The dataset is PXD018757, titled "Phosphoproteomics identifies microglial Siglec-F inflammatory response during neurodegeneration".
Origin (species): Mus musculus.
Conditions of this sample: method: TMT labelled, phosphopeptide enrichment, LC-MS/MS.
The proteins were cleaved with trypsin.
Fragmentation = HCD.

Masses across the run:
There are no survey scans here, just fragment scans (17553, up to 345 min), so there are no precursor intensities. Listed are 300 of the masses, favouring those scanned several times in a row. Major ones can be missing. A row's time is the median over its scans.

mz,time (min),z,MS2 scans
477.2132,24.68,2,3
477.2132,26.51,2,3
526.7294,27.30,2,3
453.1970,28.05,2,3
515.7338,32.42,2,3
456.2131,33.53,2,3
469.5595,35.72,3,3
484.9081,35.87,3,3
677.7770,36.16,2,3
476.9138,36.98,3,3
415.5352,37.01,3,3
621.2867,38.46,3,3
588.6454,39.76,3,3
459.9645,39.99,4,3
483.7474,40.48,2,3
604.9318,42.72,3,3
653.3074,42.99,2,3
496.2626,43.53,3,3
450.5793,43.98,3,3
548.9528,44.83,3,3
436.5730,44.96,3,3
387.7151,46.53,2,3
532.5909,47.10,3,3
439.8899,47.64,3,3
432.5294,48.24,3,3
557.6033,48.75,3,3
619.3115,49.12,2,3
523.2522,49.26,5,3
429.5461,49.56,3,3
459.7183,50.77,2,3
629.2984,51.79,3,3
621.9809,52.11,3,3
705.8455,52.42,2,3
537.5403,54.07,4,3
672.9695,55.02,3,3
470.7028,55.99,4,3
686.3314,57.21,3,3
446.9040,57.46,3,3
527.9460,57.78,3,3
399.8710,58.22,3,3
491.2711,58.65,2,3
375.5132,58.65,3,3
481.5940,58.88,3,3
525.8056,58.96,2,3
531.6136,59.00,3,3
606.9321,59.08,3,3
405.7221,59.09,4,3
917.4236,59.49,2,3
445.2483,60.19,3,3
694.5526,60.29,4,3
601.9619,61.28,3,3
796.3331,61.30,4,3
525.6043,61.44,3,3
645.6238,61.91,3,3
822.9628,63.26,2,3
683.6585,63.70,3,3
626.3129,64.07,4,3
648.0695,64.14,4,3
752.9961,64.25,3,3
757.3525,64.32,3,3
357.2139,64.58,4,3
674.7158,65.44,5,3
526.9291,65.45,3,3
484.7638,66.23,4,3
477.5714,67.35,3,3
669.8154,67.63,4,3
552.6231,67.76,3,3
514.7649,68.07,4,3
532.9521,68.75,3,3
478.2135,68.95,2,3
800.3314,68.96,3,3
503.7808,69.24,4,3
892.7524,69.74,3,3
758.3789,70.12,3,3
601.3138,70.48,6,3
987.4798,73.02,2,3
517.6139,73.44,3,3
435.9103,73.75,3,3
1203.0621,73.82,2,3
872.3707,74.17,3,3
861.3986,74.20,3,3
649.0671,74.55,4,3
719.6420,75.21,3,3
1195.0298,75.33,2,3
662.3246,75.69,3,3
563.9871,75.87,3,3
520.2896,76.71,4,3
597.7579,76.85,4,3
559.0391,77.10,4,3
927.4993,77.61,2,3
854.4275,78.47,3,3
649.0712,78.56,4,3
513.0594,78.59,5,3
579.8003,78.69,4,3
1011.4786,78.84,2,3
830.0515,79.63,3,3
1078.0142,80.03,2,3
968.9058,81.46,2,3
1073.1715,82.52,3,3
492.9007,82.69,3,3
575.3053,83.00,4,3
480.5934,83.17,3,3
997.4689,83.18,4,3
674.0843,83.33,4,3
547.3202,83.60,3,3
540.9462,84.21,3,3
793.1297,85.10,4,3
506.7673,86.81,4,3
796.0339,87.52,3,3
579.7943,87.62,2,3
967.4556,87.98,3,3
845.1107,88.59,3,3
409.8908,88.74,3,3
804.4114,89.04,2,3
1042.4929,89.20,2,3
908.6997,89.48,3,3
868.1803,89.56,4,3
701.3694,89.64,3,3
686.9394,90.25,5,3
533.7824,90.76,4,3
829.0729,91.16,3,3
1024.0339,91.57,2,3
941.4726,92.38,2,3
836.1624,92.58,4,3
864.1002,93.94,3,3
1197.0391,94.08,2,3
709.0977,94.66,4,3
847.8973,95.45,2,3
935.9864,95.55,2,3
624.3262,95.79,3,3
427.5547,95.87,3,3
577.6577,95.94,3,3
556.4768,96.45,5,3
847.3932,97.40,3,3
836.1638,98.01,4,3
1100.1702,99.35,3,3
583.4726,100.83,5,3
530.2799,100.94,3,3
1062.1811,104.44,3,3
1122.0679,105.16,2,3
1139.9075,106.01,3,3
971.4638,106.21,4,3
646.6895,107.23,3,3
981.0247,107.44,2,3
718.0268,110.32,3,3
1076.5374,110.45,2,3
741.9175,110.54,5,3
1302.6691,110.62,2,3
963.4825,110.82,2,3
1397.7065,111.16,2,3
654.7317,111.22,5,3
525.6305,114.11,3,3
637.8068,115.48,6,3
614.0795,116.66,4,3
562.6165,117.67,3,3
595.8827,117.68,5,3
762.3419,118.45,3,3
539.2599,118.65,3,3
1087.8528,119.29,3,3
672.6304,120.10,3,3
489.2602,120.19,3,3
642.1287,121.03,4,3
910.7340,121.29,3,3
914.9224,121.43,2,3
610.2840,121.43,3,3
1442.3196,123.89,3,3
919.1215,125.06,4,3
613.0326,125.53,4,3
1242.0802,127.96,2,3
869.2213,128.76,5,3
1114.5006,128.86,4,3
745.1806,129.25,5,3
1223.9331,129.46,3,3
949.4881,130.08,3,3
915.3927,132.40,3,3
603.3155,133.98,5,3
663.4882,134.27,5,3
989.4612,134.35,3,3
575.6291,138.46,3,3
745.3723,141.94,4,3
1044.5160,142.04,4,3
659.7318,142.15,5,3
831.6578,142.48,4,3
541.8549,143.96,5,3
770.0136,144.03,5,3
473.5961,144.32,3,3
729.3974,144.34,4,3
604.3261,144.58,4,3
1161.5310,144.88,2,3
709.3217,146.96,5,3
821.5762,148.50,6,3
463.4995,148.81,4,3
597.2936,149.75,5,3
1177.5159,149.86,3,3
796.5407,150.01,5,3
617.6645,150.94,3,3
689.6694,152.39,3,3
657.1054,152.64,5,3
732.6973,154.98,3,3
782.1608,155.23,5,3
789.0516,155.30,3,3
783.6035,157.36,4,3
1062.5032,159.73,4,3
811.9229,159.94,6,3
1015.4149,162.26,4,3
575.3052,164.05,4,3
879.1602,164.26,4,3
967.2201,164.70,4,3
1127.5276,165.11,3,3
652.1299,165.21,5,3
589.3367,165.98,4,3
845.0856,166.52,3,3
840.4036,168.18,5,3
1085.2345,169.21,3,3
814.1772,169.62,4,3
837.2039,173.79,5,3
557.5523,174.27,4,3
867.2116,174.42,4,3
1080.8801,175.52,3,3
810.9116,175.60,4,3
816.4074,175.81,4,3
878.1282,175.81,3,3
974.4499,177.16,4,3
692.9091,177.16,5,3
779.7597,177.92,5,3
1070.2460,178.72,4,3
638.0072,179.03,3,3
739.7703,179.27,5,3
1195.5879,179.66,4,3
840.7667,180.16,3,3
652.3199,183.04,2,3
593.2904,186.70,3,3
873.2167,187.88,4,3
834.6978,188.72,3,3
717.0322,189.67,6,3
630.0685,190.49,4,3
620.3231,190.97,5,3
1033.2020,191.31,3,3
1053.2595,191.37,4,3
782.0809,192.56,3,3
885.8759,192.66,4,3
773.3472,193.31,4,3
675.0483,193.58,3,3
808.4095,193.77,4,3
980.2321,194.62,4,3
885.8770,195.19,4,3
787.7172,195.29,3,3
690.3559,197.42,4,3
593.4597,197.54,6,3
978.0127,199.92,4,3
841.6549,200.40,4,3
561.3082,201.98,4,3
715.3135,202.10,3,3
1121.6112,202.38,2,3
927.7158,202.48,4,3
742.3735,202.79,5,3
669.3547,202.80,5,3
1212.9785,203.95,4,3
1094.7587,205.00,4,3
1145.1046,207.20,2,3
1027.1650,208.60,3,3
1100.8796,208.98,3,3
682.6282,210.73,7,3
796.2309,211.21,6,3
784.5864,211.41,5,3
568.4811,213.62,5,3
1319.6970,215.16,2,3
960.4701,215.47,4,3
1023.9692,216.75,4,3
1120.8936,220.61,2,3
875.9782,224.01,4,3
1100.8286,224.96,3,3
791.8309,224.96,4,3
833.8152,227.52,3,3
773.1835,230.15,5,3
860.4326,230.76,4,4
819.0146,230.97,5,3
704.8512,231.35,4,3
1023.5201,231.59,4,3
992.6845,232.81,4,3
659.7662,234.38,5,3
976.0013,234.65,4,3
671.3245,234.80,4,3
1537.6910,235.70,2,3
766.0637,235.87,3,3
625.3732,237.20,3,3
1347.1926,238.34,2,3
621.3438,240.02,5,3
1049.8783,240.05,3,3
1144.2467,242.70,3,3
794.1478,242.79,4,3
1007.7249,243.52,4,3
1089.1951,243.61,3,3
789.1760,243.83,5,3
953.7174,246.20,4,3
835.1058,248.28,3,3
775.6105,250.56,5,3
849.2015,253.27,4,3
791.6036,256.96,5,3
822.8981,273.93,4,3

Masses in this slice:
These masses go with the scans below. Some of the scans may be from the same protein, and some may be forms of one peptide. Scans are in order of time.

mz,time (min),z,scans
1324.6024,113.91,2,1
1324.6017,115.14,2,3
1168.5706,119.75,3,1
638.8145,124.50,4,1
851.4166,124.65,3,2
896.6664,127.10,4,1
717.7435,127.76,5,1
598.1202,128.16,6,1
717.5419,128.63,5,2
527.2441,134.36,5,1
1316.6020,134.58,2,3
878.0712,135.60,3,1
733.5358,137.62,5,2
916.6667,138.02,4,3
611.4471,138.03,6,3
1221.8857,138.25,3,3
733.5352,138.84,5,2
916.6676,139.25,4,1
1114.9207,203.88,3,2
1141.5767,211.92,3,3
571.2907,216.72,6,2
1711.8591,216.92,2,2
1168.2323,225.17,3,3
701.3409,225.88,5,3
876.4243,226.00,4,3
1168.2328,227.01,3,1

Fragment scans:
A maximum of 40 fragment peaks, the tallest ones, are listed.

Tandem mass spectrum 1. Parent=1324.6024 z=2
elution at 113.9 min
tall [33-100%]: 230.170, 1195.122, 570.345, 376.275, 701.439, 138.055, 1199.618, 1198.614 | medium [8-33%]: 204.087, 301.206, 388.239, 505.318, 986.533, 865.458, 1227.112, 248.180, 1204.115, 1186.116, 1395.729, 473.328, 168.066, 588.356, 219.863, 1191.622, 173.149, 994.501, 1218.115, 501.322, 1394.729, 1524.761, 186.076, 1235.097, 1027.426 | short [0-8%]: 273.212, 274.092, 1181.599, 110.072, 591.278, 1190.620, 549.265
Putative IDs:
  [+229.1629]-ASLS[+79.9663]PM[+15.9949]DEPVPDSES[+79.9663]PVEK[+229.1629], probability 85%
  [+229.1629]-ASLS[+79.9663]PM[+15.9949]DEPVPDS[+79.9663]ESPVEK[+229.1629], probability 15%
The peaks do not settle the modification site.
Source protein: Microtubule-associated protein 1B (Map1b, P14873)
Identified fragments for the first candidate: {"230.170": "intact tag", "570.345": "b4-H3PO4", "376.275": "y1", "701.439": "y4", "1199.618": "y9-H3PO4 iso1", "1198.614": "y9-H3PO4", "301.206": "b1", "388.239": "b2", "505.318": "y2", "986.533": "y7-H3PO4", "473.328": "a3", "501.322": "b3", "1394.729": "y11-H3PO4", "1027.426": "b7", "273.212": "a1"}

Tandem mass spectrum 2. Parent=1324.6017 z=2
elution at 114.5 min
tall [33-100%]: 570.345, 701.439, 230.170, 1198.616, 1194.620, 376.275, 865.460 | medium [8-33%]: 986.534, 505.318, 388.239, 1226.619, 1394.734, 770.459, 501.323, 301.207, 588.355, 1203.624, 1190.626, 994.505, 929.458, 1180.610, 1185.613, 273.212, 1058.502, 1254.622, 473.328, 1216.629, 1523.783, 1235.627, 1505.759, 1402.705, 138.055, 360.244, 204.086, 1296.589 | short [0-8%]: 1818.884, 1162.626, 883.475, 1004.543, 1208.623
The same precursor as scan 1. Shared peaks include that scan's b1, b2, b3, y1, y2 and y4.
Putative IDs:
  [+229.1629]-ASLS[+79.9663]PM[+15.9949]DEPVPDSES[+79.9663]PVEK[+229.1629], probability 98%
Source protein: Microtubule-associated protein 1B (Map1b, P14873)
Identified fragments: {"570.345": "b4-H3PO4", "701.439": "y4", "230.170": "intact tag", "1198.616": "y9-H3PO4", "376.275": "y1", "986.534": "y7-H3PO4", "505.318": "y2", "388.239": "b2", "1394.734": "y11-H3PO4", "770.459": "y5-H3PO4", "501.323": "b3", "301.207": "b1", "929.458": "b7-H3PO4", "273.212": "a1", "1058.502": "b8-H3PO4", "1254.622": "b10-H3PO4", "473.328": "a3", "1523.783": "y12-H3PO4", "360.244": "a2", "1296.589": "y9"}

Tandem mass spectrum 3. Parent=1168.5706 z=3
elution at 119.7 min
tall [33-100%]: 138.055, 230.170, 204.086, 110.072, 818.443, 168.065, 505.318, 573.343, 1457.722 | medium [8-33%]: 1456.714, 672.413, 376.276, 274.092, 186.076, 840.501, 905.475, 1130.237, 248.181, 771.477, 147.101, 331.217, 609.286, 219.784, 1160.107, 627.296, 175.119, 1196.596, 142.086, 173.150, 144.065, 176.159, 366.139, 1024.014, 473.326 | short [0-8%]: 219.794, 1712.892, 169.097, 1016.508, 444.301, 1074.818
Putative IDs:
  [+229.1629]-TLEVVS[+79.9663]PSQSVTGSAGHTPYYQSPTDEK[+229.1629], probability 80%
Source protein: Microtubule-associated protein 1B (Map1b, P14873), if the peptide is right
Identified fragments: {"230.170": "intact tag", "110.072": "immonium H", "818.443": "y5", "505.318": "y2", "573.343": "b3", "1457.722": "y10 iso1", "1456.714": "y10", "672.413": "b4", "376.276": "y1", "840.501": "b6-H3PO4", "905.475": "y6", "771.477": "b5", "331.217": "b1", "1196.596": "y8", "366.139": "int VVS[+79.9663]", "1016.508": "y7-NH3", "444.301": "b2"}

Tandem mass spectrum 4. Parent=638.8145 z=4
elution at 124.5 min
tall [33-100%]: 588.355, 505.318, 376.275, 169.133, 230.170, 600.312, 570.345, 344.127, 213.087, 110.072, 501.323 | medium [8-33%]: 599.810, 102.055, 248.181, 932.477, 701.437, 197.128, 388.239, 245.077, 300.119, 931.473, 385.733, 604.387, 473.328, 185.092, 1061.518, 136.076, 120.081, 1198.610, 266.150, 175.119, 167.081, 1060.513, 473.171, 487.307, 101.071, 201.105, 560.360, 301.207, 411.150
Against scan 2, the neutral mass is about 95.96 Da lighter. The peaks in common include that scan's b1, b2, b3, y1, y2 and y4.
Putative IDs:
  [+229.1629]-ASLSPMDEPVPDSES[+79.9663]PVEK[+229.1629], probability 95%
Source protein: Microtubule-associated protein 1B (Map1b, P14873)
Identified fragments: {"588.355": "b4", "505.318": "y2", "376.275": "y1", "169.133": "int PV-CO", "230.170": "intact tag", "570.345": "b4-H2O", "344.127": "int PMD", "213.087": "int PD", "501.323": "b3", "599.810": "y9-H3PO4²⁺", "102.055": "immonium E", "701.437": "y4", "197.128": "int PV", "388.239": "b2", "245.077": "int DE", "300.119": "int PDS", "931.473": "b7", "385.733": "y5-H3PO4²⁺", "604.387": "y3", "473.328": "a3", "185.092": "int SP", "1198.610": "y9-H3PO4", "167.081": "int SP-H2O", "1060.513": "b8", "473.171": "int PMDE", "487.307": "y2-H2O", "560.360": "a4", "301.207": "b1"}

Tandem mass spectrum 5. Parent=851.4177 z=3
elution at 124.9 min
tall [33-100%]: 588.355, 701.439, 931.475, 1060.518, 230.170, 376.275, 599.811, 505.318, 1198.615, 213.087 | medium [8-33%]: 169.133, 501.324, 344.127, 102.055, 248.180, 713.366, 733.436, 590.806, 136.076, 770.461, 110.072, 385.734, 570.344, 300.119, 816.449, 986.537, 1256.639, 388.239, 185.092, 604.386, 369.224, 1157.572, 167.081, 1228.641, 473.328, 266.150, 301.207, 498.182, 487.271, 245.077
Same neutral mass as scan 4, in a different charge state and at about the same time. Shared peaks include that scan's b3, b4, b7, b8, y1, y2, y3 and y4.
Putative IDs:
  [+229.1629]-ASLSPMDEPVPDSES[+79.9663]PVEK[+229.1629], probability 99%
Source protein: Microtubule-associated protein 1B (Map1b, P14873)
Identified fragments: {"588.355": "b4", "701.439": "y4", "931.475": "b7", "1060.518": "b8", "230.170": "intact tag", "376.275": "y1", "599.811": "y9-H3PO4²⁺", "505.318": "y2", "1198.615": "y9-H3PO4", "213.087": "int PD", "501.324": "b3", "344.127": "int PMD", "102.055": "immonium E", "770.461": "y5-H3PO4", "385.734": "y5-H3PO4²⁺", "570.344": "b4-H2O", "300.119": "int PDS", "816.449": "b6", "986.537": "y7-H3PO4", "1256.639": "b10", "388.239": "b2", "185.092": "int SP", "604.386": "y3", "1157.572": "b9", "167.081": "int SP-H2O", "1228.641": "a10", "473.328": "a3", "301.207": "b1", "245.077": "int DE"}

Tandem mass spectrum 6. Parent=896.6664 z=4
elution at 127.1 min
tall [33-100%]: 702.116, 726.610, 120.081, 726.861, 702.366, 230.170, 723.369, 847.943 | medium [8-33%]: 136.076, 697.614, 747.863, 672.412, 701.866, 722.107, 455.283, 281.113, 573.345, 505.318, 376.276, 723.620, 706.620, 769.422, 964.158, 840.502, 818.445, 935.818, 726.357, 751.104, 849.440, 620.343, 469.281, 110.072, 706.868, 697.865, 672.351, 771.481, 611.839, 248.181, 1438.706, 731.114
Putative IDs:
  [+229.1629]-TLEVVS[+79.9663]PSQSVTGSAGHTPYYQS[+79.9663]PTDEK[+229.1629], probability 80%
Source protein: Microtubule-associated protein 1B (Map1b, P14873), if the peptide is right
Identified fragments: {"230.170": "intact tag", "136.076": "immonium Y", "672.412": "b4", "573.345": "b3", "505.318": "y2", "376.276": "y1", "840.502": "b6-H3PO4", "818.445": "y5", "620.343": "y3", "110.072": "immonium H", "771.481": "b5", "1438.706": "y10-H3PO4"}

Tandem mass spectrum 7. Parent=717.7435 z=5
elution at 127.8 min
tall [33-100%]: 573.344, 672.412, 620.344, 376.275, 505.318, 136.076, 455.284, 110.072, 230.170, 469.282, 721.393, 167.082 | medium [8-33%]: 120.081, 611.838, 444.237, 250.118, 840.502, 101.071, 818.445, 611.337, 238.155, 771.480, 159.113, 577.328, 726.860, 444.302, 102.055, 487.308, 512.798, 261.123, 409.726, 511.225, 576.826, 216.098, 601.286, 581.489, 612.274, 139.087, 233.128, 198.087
Putative IDs:
  [+229.1629]-TLEVVS[+79.9663]PSQSVTGSAGHTPYYQS[+79.9663]PTDEK[+229.1629] picked at isotope +1, probability 70%
  [+229.1629]-TLEVVS[+79.9663]PSQSVTGSAGHT[+79.9663]PYYQSPTDEK[+229.1629] picked at isotope +1, probability 5%
The peaks do not settle the modification site.
Source protein: Microtubule-associated protein 1B (Map1b, P14873), if the peptide is right
Identified fragments for the first candidate: {"573.344": "b3", "672.412": "b4", "620.344": "y3", "376.275": "y1", "505.318": "y2", "136.076": "immonium Y", "110.072": "immonium H", "230.170": "intact tag", "721.393": "y4", "444.237": "y6-H3PO4²⁺", "840.502": "b6-H3PO4", "101.071": "immonium Q", "818.445": "y5", "771.480": "b5", "444.302": "b2", "102.055": "immonium E", "487.308": "y2-H2O", "261.123": "int PY", "409.726": "y5²⁺", "216.098": "int SQ", "233.128": "int PY-CO", "198.087": "int SQ-H2O"}

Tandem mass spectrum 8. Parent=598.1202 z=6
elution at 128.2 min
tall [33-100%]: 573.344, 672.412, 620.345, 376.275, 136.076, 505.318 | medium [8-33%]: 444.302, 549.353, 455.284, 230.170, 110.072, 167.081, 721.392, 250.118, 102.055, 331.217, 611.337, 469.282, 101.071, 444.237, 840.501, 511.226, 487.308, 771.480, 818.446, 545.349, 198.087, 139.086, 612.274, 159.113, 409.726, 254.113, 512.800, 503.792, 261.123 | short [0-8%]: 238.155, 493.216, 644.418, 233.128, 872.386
Putative IDs:
  [+229.1629]-TLEVVS[+79.9663]PSQSVTGSAGHTPYYQS[+79.9663]PTDEK[+229.1629], probability 75%
Source protein: Microtubule-associated protein 1B (Map1b, P14873), if the peptide is right
Identified fragments: {"573.344": "b3", "672.412": "b4", "620.345": "y3", "376.275": "y1", "136.076": "immonium Y", "505.318": "y2", "444.302": "b2", "230.170": "intact tag", "110.072": "immonium H", "721.392": "y4", "102.055": "immonium E", "331.217": "b1", "101.071": "immonium Q", "444.237": "y6-H3PO4²⁺", "840.501": "b6-H3PO4", "487.308": "y2-H2O", "771.480": "b5", "818.446": "y5", "545.349": "a3", "409.726": "y5²⁺", "261.123": "int PY", "644.418": "a4", "233.128": "int PY-CO"}

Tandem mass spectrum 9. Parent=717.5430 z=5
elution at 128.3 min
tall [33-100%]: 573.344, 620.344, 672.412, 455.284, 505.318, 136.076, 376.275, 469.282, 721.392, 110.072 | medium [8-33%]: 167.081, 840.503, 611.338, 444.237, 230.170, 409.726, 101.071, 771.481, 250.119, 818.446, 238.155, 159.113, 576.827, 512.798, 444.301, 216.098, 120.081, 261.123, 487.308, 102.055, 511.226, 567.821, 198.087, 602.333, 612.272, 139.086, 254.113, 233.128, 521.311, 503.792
Putative IDs:
  [+229.1629]-TLEVVS[+79.9663]PSQSVTGSAGHTPYYQS[+79.9663]PTDEK[+229.1629], probability 70%
  [+229.1629]-TLEVVS[+79.9663]PSQSVTGSAGHT[+79.9663]PYYQSPTDEK[+229.1629], probability 10%
The peaks do not settle the modification site.
Source protein: Microtubule-associated protein 1B (Map1b, P14873), if the peptide is right
Identified fragments for the first candidate: {"573.344": "b3", "620.344": "y3", "672.412": "b4", "505.318": "y2", "136.076": "immonium Y", "376.275": "y1", "721.392": "y4", "110.072": "immonium H", "840.503": "b6-H3PO4", "444.237": "y6-H3PO4²⁺", "230.170": "intact tag", "409.726": "y5²⁺", "101.071": "immonium Q", "771.481": "b5", "818.446": "y5", "444.301": "b2", "216.098": "int SQ", "261.123": "int PY", "487.308": "y2-H2O", "102.055": "immonium E", "198.087": "int SQ-H2O", "602.333": "y3-H2O", "233.128": "int PY-CO"}

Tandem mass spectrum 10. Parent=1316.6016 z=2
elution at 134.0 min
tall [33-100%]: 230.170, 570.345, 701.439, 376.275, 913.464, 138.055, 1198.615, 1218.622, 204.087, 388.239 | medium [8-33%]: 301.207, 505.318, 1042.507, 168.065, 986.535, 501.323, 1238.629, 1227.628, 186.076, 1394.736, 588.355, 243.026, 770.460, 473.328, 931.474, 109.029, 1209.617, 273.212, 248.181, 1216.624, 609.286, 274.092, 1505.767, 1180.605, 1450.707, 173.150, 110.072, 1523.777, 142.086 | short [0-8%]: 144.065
Against scan 5, the neutral mass is about 79.96 Da heavier. Shared peaks include scan 5's b1, b2, b3, y1, y2 and y4.
Putative IDs:
  [+229.1629]-ASLS[+79.9663]PMDEPVPDSES[+79.9663]PVEK[+229.1629], probability 98%
Source protein: Microtubule-associated protein 1B (Map1b, P14873)
Identified fragments: {"230.170": "intact tag", "570.345": "b4-H3PO4", "701.439": "y4", "376.275": "y1", "913.464": "b7-H3PO4", "1198.615": "y9-H3PO4", "388.239": "b2", "301.207": "b1", "505.318": "y2", "1042.507": "b8-H3PO4", "986.535": "y7-H3PO4", "501.323": "b3", "1238.629": "b10-H3PO4", "1394.736": "y11-H3PO4", "770.460": "y5-H3PO4", "473.328": "a3", "273.212": "a1", "1450.707": "b12-H3PO4", "1523.777": "y12-H3PO4"}

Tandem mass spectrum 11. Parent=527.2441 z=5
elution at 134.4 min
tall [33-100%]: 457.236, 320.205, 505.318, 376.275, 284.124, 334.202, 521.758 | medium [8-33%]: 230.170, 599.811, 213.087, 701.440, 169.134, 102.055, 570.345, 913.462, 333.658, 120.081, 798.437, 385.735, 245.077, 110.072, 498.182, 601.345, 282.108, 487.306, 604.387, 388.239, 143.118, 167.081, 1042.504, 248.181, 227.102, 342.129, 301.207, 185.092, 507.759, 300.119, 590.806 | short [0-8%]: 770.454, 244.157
Same neutral mass as scan 10, at another charge and at about the same time. The peaks in common include that scan's b1, b2, y1, y2 and y4.
Putative IDs:
  [+229.1629]-ASLS[+79.9663]PMDEPVPDSES[+79.9663]PVEK[+229.1629], probability 98%
Source protein: Microtubule-associated protein 1B (Map1b, P14873)
Identified fragments: {"505.318": "y2", "376.275": "y1", "230.170": "intact tag", "599.811": "y9-H3PO4²⁺", "701.440": "y4", "102.055": "immonium E", "570.345": "b4-H3PO4", "913.462": "b7-H3PO4", "798.437": "b6-H3PO4", "385.735": "y5-H3PO4²⁺", "282.108": "int PDS-H2O", "487.306": "y2-H2O", "604.387": "y3", "388.239": "b2", "1042.504": "b8-H3PO4", "342.129": "int DEP", "301.207": "b1", "300.119": "int PDS", "770.454": "y5-H3PO4", "244.157": "y2-H2O²⁺"}

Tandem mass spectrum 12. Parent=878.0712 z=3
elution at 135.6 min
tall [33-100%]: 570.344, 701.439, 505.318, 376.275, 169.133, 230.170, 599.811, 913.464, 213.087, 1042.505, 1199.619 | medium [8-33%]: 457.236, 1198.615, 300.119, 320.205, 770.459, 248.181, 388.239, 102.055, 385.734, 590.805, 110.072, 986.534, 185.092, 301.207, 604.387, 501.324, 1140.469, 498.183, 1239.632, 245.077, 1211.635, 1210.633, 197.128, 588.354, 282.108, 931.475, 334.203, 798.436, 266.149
The same neutral mass as scan 10, at another charge, but 2 min later. Shared peaks include that scan's b1, b2, b3, y1, y2 and y4.
Putative IDs:
  [+229.1629]-ASLS[+79.9663]PMDEPVPDSES[+79.9663]PVEK[+229.1629], probability 99%
Source protein: Microtubule-associated protein 1B (Map1b, P14873)
Identified fragments: {"570.344": "b4-H3PO4", "701.439": "y4", "505.318": "y2", "376.275": "y1", "169.133": "int PV-CO", "230.170": "intact tag", "599.811": "y9-H3PO4²⁺", "913.464": "b7-H3PO4", "213.087": "int PD", "1042.505": "b8-H3PO4", "1199.619": "y9-H3PO4 iso1", "1198.615": "y9-H3PO4", "300.119": "int PDS", "770.459": "y5-H3PO4", "388.239": "b2", "102.055": "immonium E", "385.734": "y5-H3PO4²⁺", "986.534": "y7-H3PO4", "185.092": "int PD-CO", "301.207": "b1", "604.387": "y3", "501.324": "b3", "245.077": "int DE", "197.128": "int PV", "282.108": "int PDS-H2O", "798.436": "b6-H3PO4"}

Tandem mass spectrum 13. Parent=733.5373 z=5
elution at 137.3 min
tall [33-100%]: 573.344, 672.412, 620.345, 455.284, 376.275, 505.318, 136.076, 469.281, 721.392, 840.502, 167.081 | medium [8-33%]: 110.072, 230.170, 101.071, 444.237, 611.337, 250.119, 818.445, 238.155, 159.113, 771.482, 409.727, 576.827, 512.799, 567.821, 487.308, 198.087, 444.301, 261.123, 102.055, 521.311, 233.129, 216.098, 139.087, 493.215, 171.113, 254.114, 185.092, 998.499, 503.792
Putative IDs:
  [+229.1629]-TLEVVS[+79.9663]PSQSVTGSAGHT[+79.9663]PYYQS[+79.9663]PTDEK[+229.1629], probability 80%
Source protein: Microtubule-associated protein 1B (Map1b, P14873), if the peptide is right
Identified fragments: {"573.344": "b3", "672.412": "b4", "620.345": "y3", "376.275": "y1", "505.318": "y2", "136.076": "immonium Y", "721.392": "y4", "840.502": "b6-H3PO4", "167.081": "int PS-H2O", "110.072": "immonium H", "230.170": "intact tag", "101.071": "immonium Q", "444.237": "y6-H3PO4²⁺", "818.445": "y5", "771.482": "b5", "409.727": "y5²⁺", "487.308": "y2-H2O", "198.087": "int SQ-H2O", "444.301": "b2", "261.123": "int PY", "102.055": "immonium E", "233.129": "int PY-CO", "216.098": "int SQ", "185.092": "int PS"}

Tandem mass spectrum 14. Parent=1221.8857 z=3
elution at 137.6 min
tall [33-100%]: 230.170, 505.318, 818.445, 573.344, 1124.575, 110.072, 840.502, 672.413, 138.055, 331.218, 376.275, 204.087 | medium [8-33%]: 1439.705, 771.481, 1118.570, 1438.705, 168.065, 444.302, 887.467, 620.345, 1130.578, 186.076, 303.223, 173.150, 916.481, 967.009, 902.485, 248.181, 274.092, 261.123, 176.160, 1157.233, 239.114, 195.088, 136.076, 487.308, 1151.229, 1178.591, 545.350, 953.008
Putative IDs:
  [+229.1629]-TLEVVSPS[+79.9663]QS[+79.9663]VTGSAGHTPYYQS[+79.9663]PTDEK[+229.1629], probability 50%
  [+229.1629]-TLEVVSPS[+79.9663]QSVT[+79.9663]GSAGHTPYYQS[+79.9663]PTDEK[+229.1629], probability 25%
  [+229.1629]-TLEVVSPSQS[+79.9663]VT[+79.9663]GSAGHTPYYQS[+79.9663]PTDEK[+229.1629], probability 10%
The peaks do not settle the modification site.
Source protein: Microtubule-associated protein 1B (Map1b, P14873)
Identified fragments for the first candidate: {"230.170": "intact tag", "505.318": "y2", "818.445": "y5", "573.344": "b3", "110.072": "immonium H", "840.502": "b6-H2O", "672.413": "b4", "331.218": "b1", "376.275": "y1", "1439.705": "y10-H3PO4 iso1", "771.481": "b5", "1438.705": "y10-H3PO4", "444.302": "b2", "887.467": "y6-H3PO4", "620.345": "y3", "303.223": "a1", "261.123": "int PY", "239.114": "int HT", "195.088": "int GH", "136.076": "immonium Y", "487.308": "y2-H2O", "1178.591": "y8-H3PO4", "545.350": "a3"}

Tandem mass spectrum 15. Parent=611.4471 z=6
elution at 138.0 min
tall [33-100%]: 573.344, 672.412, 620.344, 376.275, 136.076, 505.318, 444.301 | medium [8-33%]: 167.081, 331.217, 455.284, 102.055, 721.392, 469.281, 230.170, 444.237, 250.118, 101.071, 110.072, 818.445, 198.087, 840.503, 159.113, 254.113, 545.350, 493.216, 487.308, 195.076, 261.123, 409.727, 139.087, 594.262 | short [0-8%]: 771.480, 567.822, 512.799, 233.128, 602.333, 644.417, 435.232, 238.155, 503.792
Putative IDs:
  [+229.1629]-TLEVVS[+79.9663]PSQS[+79.9663]VTGSAGHTPYYQS[+79.9663]PTDEK[+229.1629], probability 60%
  [+229.1629]-TLEVVS[+79.9663]PS[+79.9663]QSVTGSAGHTPYYQS[+79.9663]PTDEK[+229.1629], probability 20%
The peaks do not settle the modification site.
Source protein: Microtubule-associated protein 1B (Map1b, P14873), if the peptide is right
Identified fragments for the first candidate: {"573.344": "b3", "672.412": "b4", "620.344": "y3", "376.275": "y1", "136.076": "immonium Y", "505.318": "y2", "444.301": "b2", "331.217": "b1", "102.055": "immonium E", "721.392": "y4", "230.170": "intact tag", "444.237": "y6-H3PO4²⁺", "101.071": "immonium Q", "110.072": "immonium H", "818.445": "y5", "840.503": "b6-H3PO4", "545.350": "a3", "487.308": "y2-H2O", "261.123": "int PY", "409.727": "y5²⁺", "771.480": "b5", "233.128": "int PY-CO", "602.333": "y3-H2O", "644.417": "a4"}

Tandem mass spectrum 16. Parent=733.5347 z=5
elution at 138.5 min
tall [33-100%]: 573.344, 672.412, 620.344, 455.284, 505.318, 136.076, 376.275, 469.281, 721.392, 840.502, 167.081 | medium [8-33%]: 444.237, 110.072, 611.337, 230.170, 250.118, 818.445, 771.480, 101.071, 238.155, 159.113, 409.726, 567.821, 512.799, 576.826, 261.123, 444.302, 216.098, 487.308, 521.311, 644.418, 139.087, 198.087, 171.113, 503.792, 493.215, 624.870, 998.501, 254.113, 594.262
Putative IDs:
  [+229.1629]-TLEVVS[+79.9663]PSQS[+79.9663]VTGSAGHTPYYQS[+79.9663]PTDEK[+229.1629], probability 70%
  [+229.1629]-TLEVVS[+79.9663]PS[+79.9663]QSVTGSAGHTPYYQS[+79.9663]PTDEK[+229.1629], probability 5%
  [+229.1629]-TLEVVS[+79.9663]PSQS[+79.9663]VTGSAGHT[+79.9663]PYYQSPTDEK[+229.1629], probability 5%
The peaks do not settle the modification site.
Source protein: Microtubule-associated protein 1B (Map1b, P14873), if the peptide is right
Identified fragments for the first candidate: {"573.344": "b3", "672.412": "b4", "620.344": "y3", "505.318": "y2", "136.076": "immonium Y", "376.275": "y1", "721.392": "y4", "840.502": "b6-H3PO4", "444.237": "y6-H3PO4²⁺", "110.072": "immonium H", "230.170": "intact tag", "818.445": "y5", "771.480": "b5", "101.071": "immonium Q", "409.726": "y5²⁺", "261.123": "int PY", "444.302": "b2", "216.098": "int SQ", "487.308": "y2-H2O", "644.418": "a4", "198.087": "int SQ-H2O"}

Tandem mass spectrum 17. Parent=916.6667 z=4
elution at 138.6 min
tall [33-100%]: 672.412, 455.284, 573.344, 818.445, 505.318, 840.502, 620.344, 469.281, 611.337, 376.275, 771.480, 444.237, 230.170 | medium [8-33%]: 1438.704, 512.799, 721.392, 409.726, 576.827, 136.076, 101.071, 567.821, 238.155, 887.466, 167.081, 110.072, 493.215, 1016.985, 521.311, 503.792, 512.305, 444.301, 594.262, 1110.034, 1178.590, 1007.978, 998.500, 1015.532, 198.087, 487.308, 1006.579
Putative IDs:
  [+229.1629]-TLEVVS[+79.9663]PSQSVTGSAGHT[+79.9663]PYYQS[+79.9663]PTDEK[+229.1629], probability 45%
  [+229.1629]-TLEVVS[+79.9663]PSQSVTGS[+79.9663]AGHTPYYQS[+79.9663]PTDEK[+229.1629], probability 20%
  [+229.1629]-TLEVVS[+79.9663]PSQS[+79.9663]VTGSAGHTPYYQS[+79.9663]PTDEK[+229.1629], probability 15%
  [+229.1629]-TLEVVS[+79.9663]PSQSVT[+79.9663]GSAGHTPYYQS[+79.9663]PTDEK[+229.1629], probability 10%
The peaks do not settle the modification site.
Source protein: Microtubule-associated protein 1B (Map1b, P14873)
Identified fragments for the first candidate: {"672.412": "b4", "573.344": "b3", "818.445": "y5", "505.318": "y2", "840.502": "b6-H3PO4", "620.344": "y3", "376.275": "y1", "771.480": "b5", "444.237": "y6-H3PO4²⁺", "230.170": "intact tag", "1438.704": "y10-H3PO4", "721.392": "y4", "409.726": "y5²⁺", "136.076": "immonium Y", "101.071": "immonium Q", "887.466": "y6-H3PO4", "110.072": "immonium H", "444.301": "b2", "1178.590": "y8-H3PO4", "1015.532": "y7-H3PO4", "487.308": "y2-H2O"}

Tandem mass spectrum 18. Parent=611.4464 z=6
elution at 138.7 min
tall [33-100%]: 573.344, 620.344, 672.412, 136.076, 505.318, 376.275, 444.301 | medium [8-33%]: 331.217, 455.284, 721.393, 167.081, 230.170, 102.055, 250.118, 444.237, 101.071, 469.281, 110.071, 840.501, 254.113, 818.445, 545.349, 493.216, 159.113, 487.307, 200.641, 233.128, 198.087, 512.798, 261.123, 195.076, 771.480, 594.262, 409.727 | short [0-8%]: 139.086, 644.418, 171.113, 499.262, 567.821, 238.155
Putative IDs:
  [+229.1629]-TLEVVS[+79.9663]PSQS[+79.9663]VTGSAGHTPYYQS[+79.9663]PTDEK[+229.1629], probability 65%
  [+229.1629]-TLEVVS[+79.9663]PS[+79.9663]QSVTGSAGHTPYYQS[+79.9663]PTDEK[+229.1629], probability 20%
The peaks do not settle the modification site.
Source protein: Microtubule-associated protein 1B (Map1b, P14873), if the peptide is right
Identified fragments for the first candidate: {"573.344": "b3", "620.344": "y3", "672.412": "b4", "136.076": "immonium Y", "505.318": "y2", "376.275": "y1", "444.301": "b2", "331.217": "b1", "721.393": "y4", "230.170": "intact tag", "102.055": "immonium E", "444.237": "y6-H3PO4²⁺", "101.071": "immonium Q", "110.071": "immonium H", "840.501": "b6-H3PO4", "818.445": "y5", "545.349": "a3", "487.307": "y2-H2O", "233.128": "int PY-CO", "261.123": "int PY", "771.480": "b5", "409.727": "y5²⁺", "644.418": "a4"}

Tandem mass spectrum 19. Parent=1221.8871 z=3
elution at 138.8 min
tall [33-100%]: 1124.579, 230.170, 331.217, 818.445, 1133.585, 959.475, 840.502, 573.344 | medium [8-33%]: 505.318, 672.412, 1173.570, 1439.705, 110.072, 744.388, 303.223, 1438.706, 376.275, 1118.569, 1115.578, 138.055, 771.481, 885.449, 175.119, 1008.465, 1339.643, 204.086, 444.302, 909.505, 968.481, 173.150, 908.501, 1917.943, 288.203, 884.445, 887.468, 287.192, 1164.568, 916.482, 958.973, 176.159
Putative IDs:
  [+229.1629]-TLEVVSPS[+79.9663]QS[+79.9663]VTGSAGHTPYYQS[+79.9663]PTDEK[+229.1629], probability 50%
  [+229.1629]-TLEVVSPS[+79.9663]QSVT[+79.9663]GSAGHTPYYQS[+79.9663]PTDEK[+229.1629], probability 25%
  [+229.1629]-TLEVVSPSQS[+79.9663]VT[+79.9663]GSAGHTPYYQS[+79.9663]PTDEK[+229.1629], probability 10%
The peaks do not settle the modification site.
Source protein: Microtubule-associated protein 1B (Map1b, P14873)
Identified fragments for the first candidate: {"230.170": "intact tag", "331.217": "b1", "818.445": "y5", "840.502": "b6-H2O", "573.344": "b3", "505.318": "y2", "672.412": "b4", "1439.705": "y10-H3PO4 iso1", "110.072": "immonium H", "303.223": "a1", "1438.706": "y10-H3PO4", "376.275": "y1", "771.481": "b5", "444.302": "b2", "887.468": "y6-H3PO4"}

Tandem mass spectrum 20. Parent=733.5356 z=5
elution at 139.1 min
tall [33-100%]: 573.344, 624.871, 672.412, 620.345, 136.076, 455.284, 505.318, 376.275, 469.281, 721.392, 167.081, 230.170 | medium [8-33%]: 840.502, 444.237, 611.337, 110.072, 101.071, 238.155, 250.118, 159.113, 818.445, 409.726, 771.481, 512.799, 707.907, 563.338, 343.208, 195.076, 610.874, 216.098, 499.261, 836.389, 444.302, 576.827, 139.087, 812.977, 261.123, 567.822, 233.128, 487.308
Putative IDs:
  [+229.1629]-TLEVVS[+79.9663]PSQS[+79.9663]VTGSAGHTPYYQS[+79.9663]PTDEK[+229.1629], probability 60%
  [+229.1629]-TLEVVS[+79.9663]PS[+79.9663]QSVTGSAGHTPYYQS[+79.9663]PTDEK[+229.1629], probability 10%
  [+229.1629]-TLEVVS[+79.9663]PSQS[+79.9663]VTGSAGHT[+79.9663]PYYQSPTDEK[+229.1629], probability 5%
The peaks do not settle the modification site.
Source protein: Microtubule-associated protein 1B (Map1b, P14873), if the peptide is right
Identified fragments for the first candidate: {"573.344": "b3", "672.412": "b4", "620.345": "y3", "136.076": "immonium Y", "505.318": "y2", "376.275": "y1", "721.392": "y4", "230.170": "intact tag", "840.502": "b6-H3PO4", "444.237": "y6-H3PO4²⁺", "110.072": "immonium H", "101.071": "immonium Q", "818.445": "y5", "409.726": "y5²⁺", "771.481": "b5", "216.098": "int SQ", "444.302": "b2", "261.123": "int PY", "233.128": "int PY-CO", "487.308": "y2-H2O"}

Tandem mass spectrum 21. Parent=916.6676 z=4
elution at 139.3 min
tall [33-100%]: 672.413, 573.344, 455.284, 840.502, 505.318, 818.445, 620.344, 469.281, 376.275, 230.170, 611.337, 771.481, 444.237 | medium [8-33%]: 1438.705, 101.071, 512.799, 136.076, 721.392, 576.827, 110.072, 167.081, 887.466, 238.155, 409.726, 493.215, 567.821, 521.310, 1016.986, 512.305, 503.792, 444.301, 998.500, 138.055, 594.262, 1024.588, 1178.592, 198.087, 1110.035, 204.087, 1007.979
Putative IDs:
  [+229.1629]-TLEVVS[+79.9663]PSQS[+79.9663]VTGSAGHTPYYQS[+79.9663]PTDEK[+229.1629], probability 90%
Source protein: Microtubule-associated protein 1B (Map1b, P14873)
Identified fragments: {"672.413": "b4", "573.344": "b3", "840.502": "b6-H3PO4", "505.318": "y2", "818.445": "y5", "620.344": "y3", "376.275": "y1", "230.170": "intact tag", "771.481": "b5", "444.237": "y6-H3PO4²⁺", "1438.705": "y10-H3PO4", "101.071": "immonium Q", "136.076": "immonium Y", "721.392": "y4", "110.072": "immonium H", "887.466": "y6-H3PO4", "409.726": "y5²⁺", "444.301": "b2", "1024.588": "b8-H3PO4", "1178.592": "y8-H3PO4"}

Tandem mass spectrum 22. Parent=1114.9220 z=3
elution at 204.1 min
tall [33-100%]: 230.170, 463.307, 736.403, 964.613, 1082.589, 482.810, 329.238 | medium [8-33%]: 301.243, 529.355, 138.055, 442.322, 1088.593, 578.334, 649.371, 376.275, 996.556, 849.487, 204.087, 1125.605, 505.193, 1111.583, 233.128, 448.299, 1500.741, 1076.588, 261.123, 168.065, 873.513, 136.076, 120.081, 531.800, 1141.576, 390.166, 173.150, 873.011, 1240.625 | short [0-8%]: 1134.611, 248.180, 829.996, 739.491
Putative IDs:
  [+229.1629]-VLSPLRS[+79.9663]PPLLGSESPYEDFLSADSK[+229.1629], probability 98%
Source protein: Microtubule-associated protein 1B (Map1b, P14873)
Identified fragments: {"230.170": "intact tag", "463.307": "y2", "736.403": "y5", "964.613": "b7-H3PO4", "482.810": "b7-H3PO4²⁺", "329.238": "b1", "301.243": "a1", "529.355": "b3", "442.322": "b2", "578.334": "y3", "649.371": "y4", "376.275": "y1", "996.556": "y7", "849.487": "y6", "505.193": "int PYED", "1111.583": "y8", "233.128": "int PY-CO", "448.299": "b6²⁺", "1500.741": "y11", "261.123": "int PY", "873.513": "b15-H3PO4²⁺ iso1", "136.076": "immonium Y", "120.081": "immonium F", "531.800": "b7²⁺", "390.166": "int PYE", "873.011": "b15-H3PO4²⁺", "1240.625": "y9", "739.491": "b5"}

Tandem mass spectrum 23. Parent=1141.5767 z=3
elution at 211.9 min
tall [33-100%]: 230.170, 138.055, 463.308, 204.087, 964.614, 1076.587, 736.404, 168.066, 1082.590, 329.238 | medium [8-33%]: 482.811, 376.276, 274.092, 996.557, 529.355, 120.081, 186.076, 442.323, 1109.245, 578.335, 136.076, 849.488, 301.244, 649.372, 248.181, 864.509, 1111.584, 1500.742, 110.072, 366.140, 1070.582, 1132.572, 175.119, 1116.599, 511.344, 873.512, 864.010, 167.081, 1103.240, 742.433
Compared with scan 22, this peptide measures about 79.96 Da heavier. Shared peaks include that scan's y2, y3, y4, y5, y6, y7, y8 and y11.
Putative IDs:
  [+229.1629]-VLSPLRS[+79.9663]PPLLGSES[+79.9663]PYEDFLSADSK[+229.1629], probability 80%
  [+229.1629]-VLSPLRS[+79.9663]PPLLGS[+79.9663]ESPYEDFLSADSK[+229.1629], probability 15%
The peaks do not settle the modification site.
Source protein: Microtubule-associated protein 1B (Map1b, P14873)
Identified fragments for the first candidate: {"230.170": "intact tag", "463.308": "y2", "964.614": "b7-H3PO4", "736.404": "y5", "329.238": "b1", "482.811": "b7-H3PO4²⁺", "376.276": "y1", "996.557": "y7", "529.355": "b3", "120.081": "immonium F", "442.323": "b2", "578.335": "y3", "136.076": "immonium Y", "849.488": "y6", "301.244": "a1", "649.372": "y4", "1111.584": "y8", "1500.742": "y11", "511.344": "b3-H2O"}

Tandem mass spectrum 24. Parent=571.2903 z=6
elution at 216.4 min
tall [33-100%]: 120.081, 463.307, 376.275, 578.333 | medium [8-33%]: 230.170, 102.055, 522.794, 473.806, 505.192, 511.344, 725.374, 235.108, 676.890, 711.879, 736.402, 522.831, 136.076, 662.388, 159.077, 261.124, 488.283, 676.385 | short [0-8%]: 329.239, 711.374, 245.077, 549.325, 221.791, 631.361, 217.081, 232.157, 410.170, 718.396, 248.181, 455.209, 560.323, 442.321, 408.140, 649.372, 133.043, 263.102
Against scan 22, this peptide measures about 79.95 Da heavier. The peaks in common include scan 22's b1, b2, y1, y2, y3, y4 and y5. Moved by the same mass, divided by the ion's charge: scan 22's b6²⁺ to 488.283.
Putative IDs:
  [+229.1629]-VLS[+79.9663]PLRS[+79.9663]PPLLGSESPYEDFLSADSK[+229.1629], probability 90%
Source protein: Microtubule-associated protein 1B (Map1b, P14873)
Identified fragments: {"120.081": "immonium F", "463.307": "y2", "376.275": "y1", "578.333": "y3", "230.170": "intact tag", "102.055": "immonium E", "522.794": "b7-H3PO4²⁺", "505.192": "int PYED", "511.344": "b3-H3PO4", "725.374": "b10²⁺", "235.108": "int DF-CO", "736.402": "y5", "136.076": "immonium Y", "159.077": "int SA", "261.124": "int PY", "488.283": "b6²⁺", "676.385": "b10-H3PO4²⁺", "329.239": "b1", "245.077": "int ED", "631.361": "y4-H2O", "217.081": "int SE", "232.157": "y2²⁺", "718.396": "y5-H2O", "560.323": "y3-H2O", "442.321": "b2", "408.140": "int YED", "649.372": "y4", "263.102": "int DF"}

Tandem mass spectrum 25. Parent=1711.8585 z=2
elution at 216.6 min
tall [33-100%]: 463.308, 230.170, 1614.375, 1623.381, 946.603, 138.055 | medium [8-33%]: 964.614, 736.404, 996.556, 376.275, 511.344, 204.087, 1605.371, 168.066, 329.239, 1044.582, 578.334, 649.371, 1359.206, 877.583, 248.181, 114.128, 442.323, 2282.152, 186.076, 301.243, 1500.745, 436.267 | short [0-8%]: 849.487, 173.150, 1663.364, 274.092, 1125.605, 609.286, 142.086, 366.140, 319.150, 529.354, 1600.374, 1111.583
Putative IDs:
  [+229.1629]-VLSPLRS[+79.9663]PPLLGSES[+79.9663]PYEDFLSADSK[+229.1629], probability 45%
  [+229.1629]-VLS[+79.9663]PLRSPPLLGSES[+79.9663]PYEDFLSADSK[+229.1629], probability 25%
  [+229.1629]-VLSPLRS[+79.9663]PPLLGS[+79.9663]ESPYEDFLSADSK[+229.1629], probability 15%
  [+229.1629]-VLS[+79.9663]PLRSPPLLGS[+79.9663]ESPYEDFLSADSK[+229.1629], probability 5%
The peaks do not settle the modification site.
Source protein: Microtubule-associated protein 1B (Map1b, P14873)
Identified fragments for the first candidate: {"463.308": "y2", "230.170": "intact tag", "964.614": "b7-H3PO4", "736.404": "y5", "996.556": "y7", "376.275": "y1", "511.344": "b3-H2O", "329.239": "b1", "1044.582": "b7-H2O", "578.334": "y3", "649.371": "y4", "877.583": "b6-H2O", "442.323": "b2", "301.243": "a1", "1500.745": "y11", "849.487": "y6", "529.354": "b3", "1111.583": "y8"}

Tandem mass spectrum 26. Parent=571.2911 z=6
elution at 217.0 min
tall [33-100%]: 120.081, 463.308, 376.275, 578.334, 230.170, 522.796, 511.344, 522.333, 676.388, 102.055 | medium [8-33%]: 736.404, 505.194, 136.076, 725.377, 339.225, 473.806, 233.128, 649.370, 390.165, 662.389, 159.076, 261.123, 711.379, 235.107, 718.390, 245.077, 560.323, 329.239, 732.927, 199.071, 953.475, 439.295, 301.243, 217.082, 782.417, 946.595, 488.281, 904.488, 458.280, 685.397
The same precursor as scan 24. Recurring here: that scan's b1, b6²⁺, b10²⁺, y1, y2, y3, y4 and y5.
Putative IDs:
  [+229.1629]-VLS[+79.9663]PLRS[+79.9663]PPLLGSESPYEDFLSADSK[+229.1629], probability 90%
Source protein: Microtubule-associated protein 1B (Map1b, P14873)
Identified fragments: {"120.081": "immonium F", "463.308": "y2", "376.275": "y1", "578.334": "y3", "230.170": "intact tag", "522.796": "b7-H3PO4²⁺", "511.344": "b3-H3PO4", "676.388": "b10-H3PO4²⁺", "102.055": "immonium E", "736.404": "y5", "505.194": "int PYED", "136.076": "immonium Y", "725.377": "b10²⁺", "233.128": "int PY-CO", "649.370": "y4", "390.165": "int PYE", "159.076": "int SA", "261.123": "int PY", "718.390": "y5-H2O", "245.077": "int ED", "560.323": "y3-H2O", "329.239": "b1", "732.927": "b11-H3PO4²⁺", "199.071": "int SE-H2O", "953.475": "b15-NH3²⁺", "439.295": "b6-H3PO4²⁺", "301.243": "a1", "217.082": "int SE", "488.281": "b6²⁺"}

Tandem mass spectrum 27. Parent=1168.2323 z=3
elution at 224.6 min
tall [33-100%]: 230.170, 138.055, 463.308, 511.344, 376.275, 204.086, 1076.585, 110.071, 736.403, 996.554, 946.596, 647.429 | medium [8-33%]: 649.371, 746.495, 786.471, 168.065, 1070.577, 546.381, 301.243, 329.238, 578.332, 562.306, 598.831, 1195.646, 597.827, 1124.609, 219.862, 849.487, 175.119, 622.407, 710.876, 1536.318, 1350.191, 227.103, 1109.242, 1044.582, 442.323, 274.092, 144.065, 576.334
Compared with scan 26, this peptide measures about 79.97 Da heavier. Recurring here: scan 26's b1, y1, y2, y3, y4 and y5.
Putative IDs:
  [+229.1629]-VLS[+79.9663]PLRS[+79.9663]PPLLGSES[+79.9663]PYEDFLSADSK[+229.1629], probability 60%
  [+229.1629]-VLS[+79.9663]PLRS[+79.9663]PPLLGS[+79.9663]ESPYEDFLSADSK[+229.1629], probability 10%
  [+229.1629]-VLS[+79.9663]PLRS[+79.9663]PPLLGSESPY[+79.9663]EDFLSADSK[+229.1629], probability 5%
The peaks do not settle the modification site.
Source protein: Microtubule-associated protein 1B (Map1b, P14873), if the peptide is right
Identified fragments for the first candidate: {"230.170": "intact tag", "463.308": "y2", "511.344": "b3-H3PO4", "376.275": "y1", "736.403": "y5", "996.554": "y7", "649.371": "y4", "301.243": "a1", "329.238": "b1", "578.332": "y3", "849.487": "y6", "1044.582": "b7-H3PO4", "442.323": "b2"}

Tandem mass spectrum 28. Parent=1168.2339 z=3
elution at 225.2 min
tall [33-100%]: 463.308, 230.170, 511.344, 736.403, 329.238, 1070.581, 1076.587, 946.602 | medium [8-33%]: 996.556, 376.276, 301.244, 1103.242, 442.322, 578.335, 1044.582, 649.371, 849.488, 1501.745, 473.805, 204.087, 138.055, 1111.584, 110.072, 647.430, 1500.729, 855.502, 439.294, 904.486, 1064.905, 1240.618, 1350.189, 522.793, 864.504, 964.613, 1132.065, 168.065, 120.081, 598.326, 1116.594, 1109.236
Compared with scan 26, this peptide measures about 79.98 Da heavier. Shared peaks include scan 26's b1, y1, y2, y3, y4 and y5.
Putative IDs:
  [+229.1629]-VLS[+79.9663]PLRS[+79.9663]PPLLGSES[+79.9663]PYEDFLSADSK[+229.1629], probability 80%
  [+229.1629]-VLS[+79.9663]PLRS[+79.9663]PPLLGS[+79.9663]ESPYEDFLSADSK[+229.1629], probability 15%
The peaks do not settle the modification site.
Source protein: Microtubule-associated protein 1B (Map1b, P14873)
Identified fragments for the first candidate: {"463.308": "y2", "230.170": "intact tag", "511.344": "b3-H3PO4", "736.403": "y5", "329.238": "b1", "996.556": "y7", "376.276": "y1", "301.244": "a1", "442.322": "b2", "578.335": "y3", "1044.582": "b7-H3PO4", "649.371": "y4", "849.488": "y6", "1501.745": "y11 iso1", "1111.584": "y8", "1500.729": "y11", "439.294": "b6-H3PO4²⁺", "1240.618": "y9", "522.793": "b7-H3PO4²⁺", "1132.065": "y19-H3PO4²⁺", "120.081": "immonium F"}

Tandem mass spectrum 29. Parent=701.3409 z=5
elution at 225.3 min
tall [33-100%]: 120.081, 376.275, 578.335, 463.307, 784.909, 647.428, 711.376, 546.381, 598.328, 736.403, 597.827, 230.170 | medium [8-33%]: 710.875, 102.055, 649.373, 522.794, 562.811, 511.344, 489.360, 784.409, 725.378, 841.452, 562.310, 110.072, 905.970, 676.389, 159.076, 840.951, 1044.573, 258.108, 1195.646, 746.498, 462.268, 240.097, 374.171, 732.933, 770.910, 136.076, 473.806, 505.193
Relative to scan 26, the neutral mass is about 79.97 Da heavier. Recurring here: scan 26's b10²⁺, y1, y2, y3, y4 and y5.
Putative IDs:
  [+229.1629]-VLS[+79.9663]PLRS[+79.9663]PPLLGSES[+79.9663]PYEDFLSADSK[+229.1629], probability 70%
  [+229.1629]-VLS[+79.9663]PLRS[+79.9663]PPLLGS[+79.9663]ESPYEDFLSADSK[+229.1629], probability 15%
  [+229.1629]-VLS[+79.9663]PLRS[+79.9663]PPLLGSESPY[+79.9663]EDFLSADSK[+229.1629], probability 5%
The peaks do not settle the modification site.
Source protein: Microtubule-associated protein 1B (Map1b, P14873)
Identified fragments for the first candidate: {"120.081": "immonium F", "376.275": "y1", "578.335": "y3", "463.307": "y2", "736.403": "y5", "230.170": "intact tag", "102.055": "immonium E", "649.373": "y4", "522.794": "b7-H3PO4²⁺", "511.344": "b3-H3PO4", "725.378": "b10²⁺", "676.389": "b10-H3PO4²⁺", "159.076": "int SA", "1044.573": "b7-H3PO4", "732.933": "b11-H3PO4²⁺", "136.076": "immonium Y", "505.193": "int PYED"}

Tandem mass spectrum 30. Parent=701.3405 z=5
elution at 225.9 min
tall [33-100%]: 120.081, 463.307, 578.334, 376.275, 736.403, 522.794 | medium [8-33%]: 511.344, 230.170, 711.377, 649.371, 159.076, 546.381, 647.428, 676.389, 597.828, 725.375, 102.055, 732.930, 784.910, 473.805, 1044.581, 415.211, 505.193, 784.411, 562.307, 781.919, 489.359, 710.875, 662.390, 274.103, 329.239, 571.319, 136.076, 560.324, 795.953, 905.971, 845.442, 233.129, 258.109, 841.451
Compared with scan 26, this peptide measures about 79.96 Da heavier. Recurring here: that scan's b1, b10²⁺, y1, y2, y3, y4 and y5.
Putative IDs:
  [+229.1629]-VLS[+79.9663]PLRS[+79.9663]PPLLGSES[+79.9663]PYEDFLSADSK[+229.1629], probability 70%
  [+229.1629]-VLS[+79.9663]PLRS[+79.9663]PPLLGS[+79.9663]ESPYEDFLSADSK[+229.1629], probability 10%
  [+229.1629]-VLS[+79.9663]PLRS[+79.9663]PPLLGSESPY[+79.9663]EDFLSADSK[+229.1629], probability 5%
The peaks do not settle the modification site.
Source protein: Microtubule-associated protein 1B (Map1b, P14873)
Identified fragments for the first candidate: {"120.081": "immonium F", "463.307": "y2", "578.334": "y3", "376.275": "y1", "736.403": "y5", "522.794": "b7-H3PO4²⁺", "511.344": "b3-H3PO4", "230.170": "intact tag", "649.371": "y4", "159.076": "int SA", "676.389": "b10-H3PO4²⁺", "725.375": "b10²⁺", "102.055": "immonium E", "732.930": "b11-H3PO4²⁺", "1044.581": "b7-H3PO4", "505.193": "int PYED", "781.919": "b11²⁺", "274.103": "int GSE", "329.239": "b1", "571.319": "b8-H3PO4²⁺", "136.076": "immonium Y", "560.324": "y3-H2O"}

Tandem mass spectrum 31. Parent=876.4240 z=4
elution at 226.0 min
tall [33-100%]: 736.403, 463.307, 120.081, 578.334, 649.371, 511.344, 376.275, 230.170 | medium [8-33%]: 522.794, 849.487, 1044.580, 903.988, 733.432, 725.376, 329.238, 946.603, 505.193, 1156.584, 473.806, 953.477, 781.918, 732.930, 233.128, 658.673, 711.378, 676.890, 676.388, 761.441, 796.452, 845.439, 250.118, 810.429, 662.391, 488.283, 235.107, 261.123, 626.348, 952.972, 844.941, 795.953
Relative to scan 26, the neutral mass is about 79.96 Da heavier. Shared peaks include scan 26's b1, b6²⁺, b10²⁺, y1, y2, y3, y4 and y5.
Putative IDs:
  [+229.1629]-VLS[+79.9663]PLRS[+79.9663]PPLLGSES[+79.9663]PYEDFLSADSK[+229.1629], probability 55%
  [+229.1629]-VLS[+79.9663]PLRS[+79.9663]PPLLGS[+79.9663]ESPYEDFLSADSK[+229.1629], probability 40%
The peaks do not settle the modification site.
Source protein: Microtubule-associated protein 1B (Map1b, P14873)
Identified fragments for the first candidate: {"736.403": "y5", "463.307": "y2", "120.081": "immonium F", "578.334": "y3", "649.371": "y4", "511.344": "b3-H3PO4", "376.275": "y1", "230.170": "intact tag", "522.794": "b7-H3PO4²⁺", "849.487": "y6", "1044.580": "b7-H3PO4", "733.432": "b11-H3PO4²⁺ iso1", "725.376": "b10²⁺", "329.238": "b1", "505.193": "int PYED", "953.477": "b15-H3PO4²⁺ iso1", "781.918": "b11²⁺", "732.930": "b11-H3PO4²⁺", "233.128": "int PY-CO", "676.890": "b10-H3PO4²⁺ iso1", "676.388": "b10-H3PO4²⁺", "761.441": "b12-H3PO4²⁺", "845.439": "b13-NH3²⁺", "810.429": "b12²⁺", "488.283": "b6²⁺", "261.123": "int PY", "952.972": "b15-H3PO4²⁺", "844.941": "b13-H2O²⁺"}

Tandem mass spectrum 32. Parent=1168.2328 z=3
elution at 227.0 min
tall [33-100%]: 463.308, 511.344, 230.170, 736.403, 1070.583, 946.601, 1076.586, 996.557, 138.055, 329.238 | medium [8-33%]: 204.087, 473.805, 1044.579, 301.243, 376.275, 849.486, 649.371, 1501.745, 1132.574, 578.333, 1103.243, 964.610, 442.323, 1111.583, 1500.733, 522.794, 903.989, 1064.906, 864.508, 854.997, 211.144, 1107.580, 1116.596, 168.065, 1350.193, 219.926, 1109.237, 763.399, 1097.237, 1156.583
Compared with scan 26, the neutral mass is about 79.97 Da heavier. Shared peaks include that scan's b1, y1, y2, y3, y4 and y5.
Putative IDs:
  [+229.1629]-VLS[+79.9663]PLRS[+79.9663]PPLLGSES[+79.9663]PYEDFLSADSK[+229.1629], probability 80%
  [+229.1629]-VLS[+79.9663]PLRS[+79.9663]PPLLGS[+79.9663]ESPYEDFLSADSK[+229.1629], probability 15%
The peaks do not settle the modification site.
Source protein: Microtubule-associated protein 1B (Map1b, P14873)
Identified fragments for the first candidate: {"463.308": "y2", "511.344": "b3-H3PO4", "230.170": "intact tag", "736.403": "y5", "996.557": "y7", "329.238": "b1", "1044.579": "b7-H3PO4", "301.243": "a1", "376.275": "y1", "849.486": "y6", "649.371": "y4", "1501.745": "y11 iso1", "578.333": "y3", "442.323": "b2", "1111.583": "y8", "1500.733": "y11", "522.794": "b7-H3PO4²⁺", "211.144": "int PL"}

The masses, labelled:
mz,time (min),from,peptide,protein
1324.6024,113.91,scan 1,[+229.1629]-ASLS[+79.9663]PM[+15.9949]DEPVPDSES[+79.9663]PVEK[+229.1629] (site uncertain),Map1b
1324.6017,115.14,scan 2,[+229.1629]-ASLS[+79.9663]PM[+15.9949]DEPVPDSES[+79.9663]PVEK[+229.1629],Map1b
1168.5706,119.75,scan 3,[+229.1629]-TLEVVS[+79.9663]PSQSVTGSAGHTPYYQSPTDEK[+229.1629] (uncertain),"Map1b, if the peptide is right"
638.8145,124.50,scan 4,[+229.1629]-ASLSPMDEPVPDSES[+79.9663]PVEK[+229.1629],Map1b
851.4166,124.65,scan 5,[+229.1629]-ASLSPMDEPVPDSES[+79.9663]PVEK[+229.1629],Map1b
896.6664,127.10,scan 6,[+229.1629]-TLEVVS[+79.9663]PSQSVTGSAGHTPYYQS[+79.9663]PTDEK[+229.1629] (uncertain),"Map1b, if the peptide is right"
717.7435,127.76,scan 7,[+229.1629]-TLEVVS[+79.9663]PSQSVTGSAGHTPYYQS[+79.9663]PTDEK[+229.1629] picked at isotope +1 (uncertain),"Map1b, if the peptide is right"
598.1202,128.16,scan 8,[+229.1629]-TLEVVS[+79.9663]PSQSVTGSAGHTPYYQS[+79.9663]PTDEK[+229.1629] (uncertain),"Map1b, if the peptide is right"
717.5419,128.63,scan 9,[+229.1629]-TLEVVS[+79.9663]PSQSVTGSAGHTPYYQS[+79.9663]PTDEK[+229.1629] (uncertain),"Map1b, if the peptide is right"
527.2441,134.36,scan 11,[+229.1629]-ASLS[+79.9663]PMDEPVPDSES[+79.9663]PVEK[+229.1629],Map1b
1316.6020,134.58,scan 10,[+229.1629]-ASLS[+79.9663]PMDEPVPDSES[+79.9663]PVEK[+229.1629],Map1b
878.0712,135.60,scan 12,[+229.1629]-ASLS[+79.9663]PMDEPVPDSES[+79.9663]PVEK[+229.1629],Map1b
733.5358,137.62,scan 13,[+229.1629]-TLEVVS[+79.9663]PSQSVTGSAGHT[+79.9663]PYYQS[+79.9663]PTDEK[+229.1629] (uncertain),"Map1b, if the peptide is right"
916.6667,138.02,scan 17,[+229.1629]-TLEVVS[+79.9663]PSQSVTGSAGHT[+79.9663]PYYQS[+79.9663]PTDEK[+229.1629] (site uncertain),Map1b
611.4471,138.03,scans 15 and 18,[+229.1629]-TLEVVS[+79.9663]PSQS[+79.9663]VTGSAGHTPYYQS[+79.9663]PTDEK[+229.1629] (uncertain),"Map1b, if the peptide is right"
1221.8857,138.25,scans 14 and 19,[+229.1629]-TLEVVSPS[+79.9663]QS[+79.9663]VTGSAGHTPYYQS[+79.9663]PTDEK[+229.1629] (site uncertain),Map1b
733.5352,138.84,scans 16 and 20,[+229.1629]-TLEVVS[+79.9663]PSQS[+79.9663]VTGSAGHTPYYQS[+79.9663]PTDEK[+229.1629] (uncertain),"Map1b, if the peptide is right"
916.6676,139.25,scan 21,[+229.1629]-TLEVVS[+79.9663]PSQS[+79.9663]VTGSAGHTPYYQS[+79.9663]PTDEK[+229.1629],Map1b
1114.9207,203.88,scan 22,[+229.1629]-VLSPLRS[+79.9663]PPLLGSESPYEDFLSADSK[+229.1629],Map1b
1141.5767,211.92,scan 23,[+229.1629]-VLSPLRS[+79.9663]PPLLGSES[+79.9663]PYEDFLSADSK[+229.1629] (site uncertain),Map1b
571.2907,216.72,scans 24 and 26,[+229.1629]-VLS[+79.9663]PLRS[+79.9663]PPLLGSESPYEDFLSADSK[+229.1629],Map1b
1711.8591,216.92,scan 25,[+229.1629]-VLSPLRS[+79.9663]PPLLGSES[+79.9663]PYEDFLSADSK[+229.1629] (site uncertain),Map1b
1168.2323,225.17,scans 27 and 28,[+229.1629]-VLS[+79.9663]PLRS[+79.9663]PPLLGSES[+79.9663]PYEDFLSADSK[+229.1629] (site uncertain),Map1b
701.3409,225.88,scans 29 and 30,[+229.1629]-VLS[+79.9663]PLRS[+79.9663]PPLLGSES[+79.9663]PYEDFLSADSK[+229.1629] (site uncertain),Map1b
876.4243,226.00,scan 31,[+229.1629]-VLS[+79.9663]PLRS[+79.9663]PPLLGSES[+79.9663]PYEDFLSADSK[+229.1629] (site uncertain),Map1b
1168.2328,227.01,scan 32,[+229.1629]-VLS[+79.9663]PLRS[+79.9663]PPLLGSES[+79.9663]PYEDFLSADSK[+229.1629] (site uncertain),Map1b

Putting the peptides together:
- Scans 1, 2, 4, 5, 10, 11, 12, 14, 17, 19, 21, 22, 23, 24, 25, 26, 28, 29, 30, 31 and 32: 3 peptides of Microtubule-associated protein 1B (Map1b, P14873). These scans cover residues 1312-1339 and 1370-1414 of its 2464 residues. Scans 3, 6, 7, 8, 9, 13, 15, 16, 18, 20 and 27 may belong here too.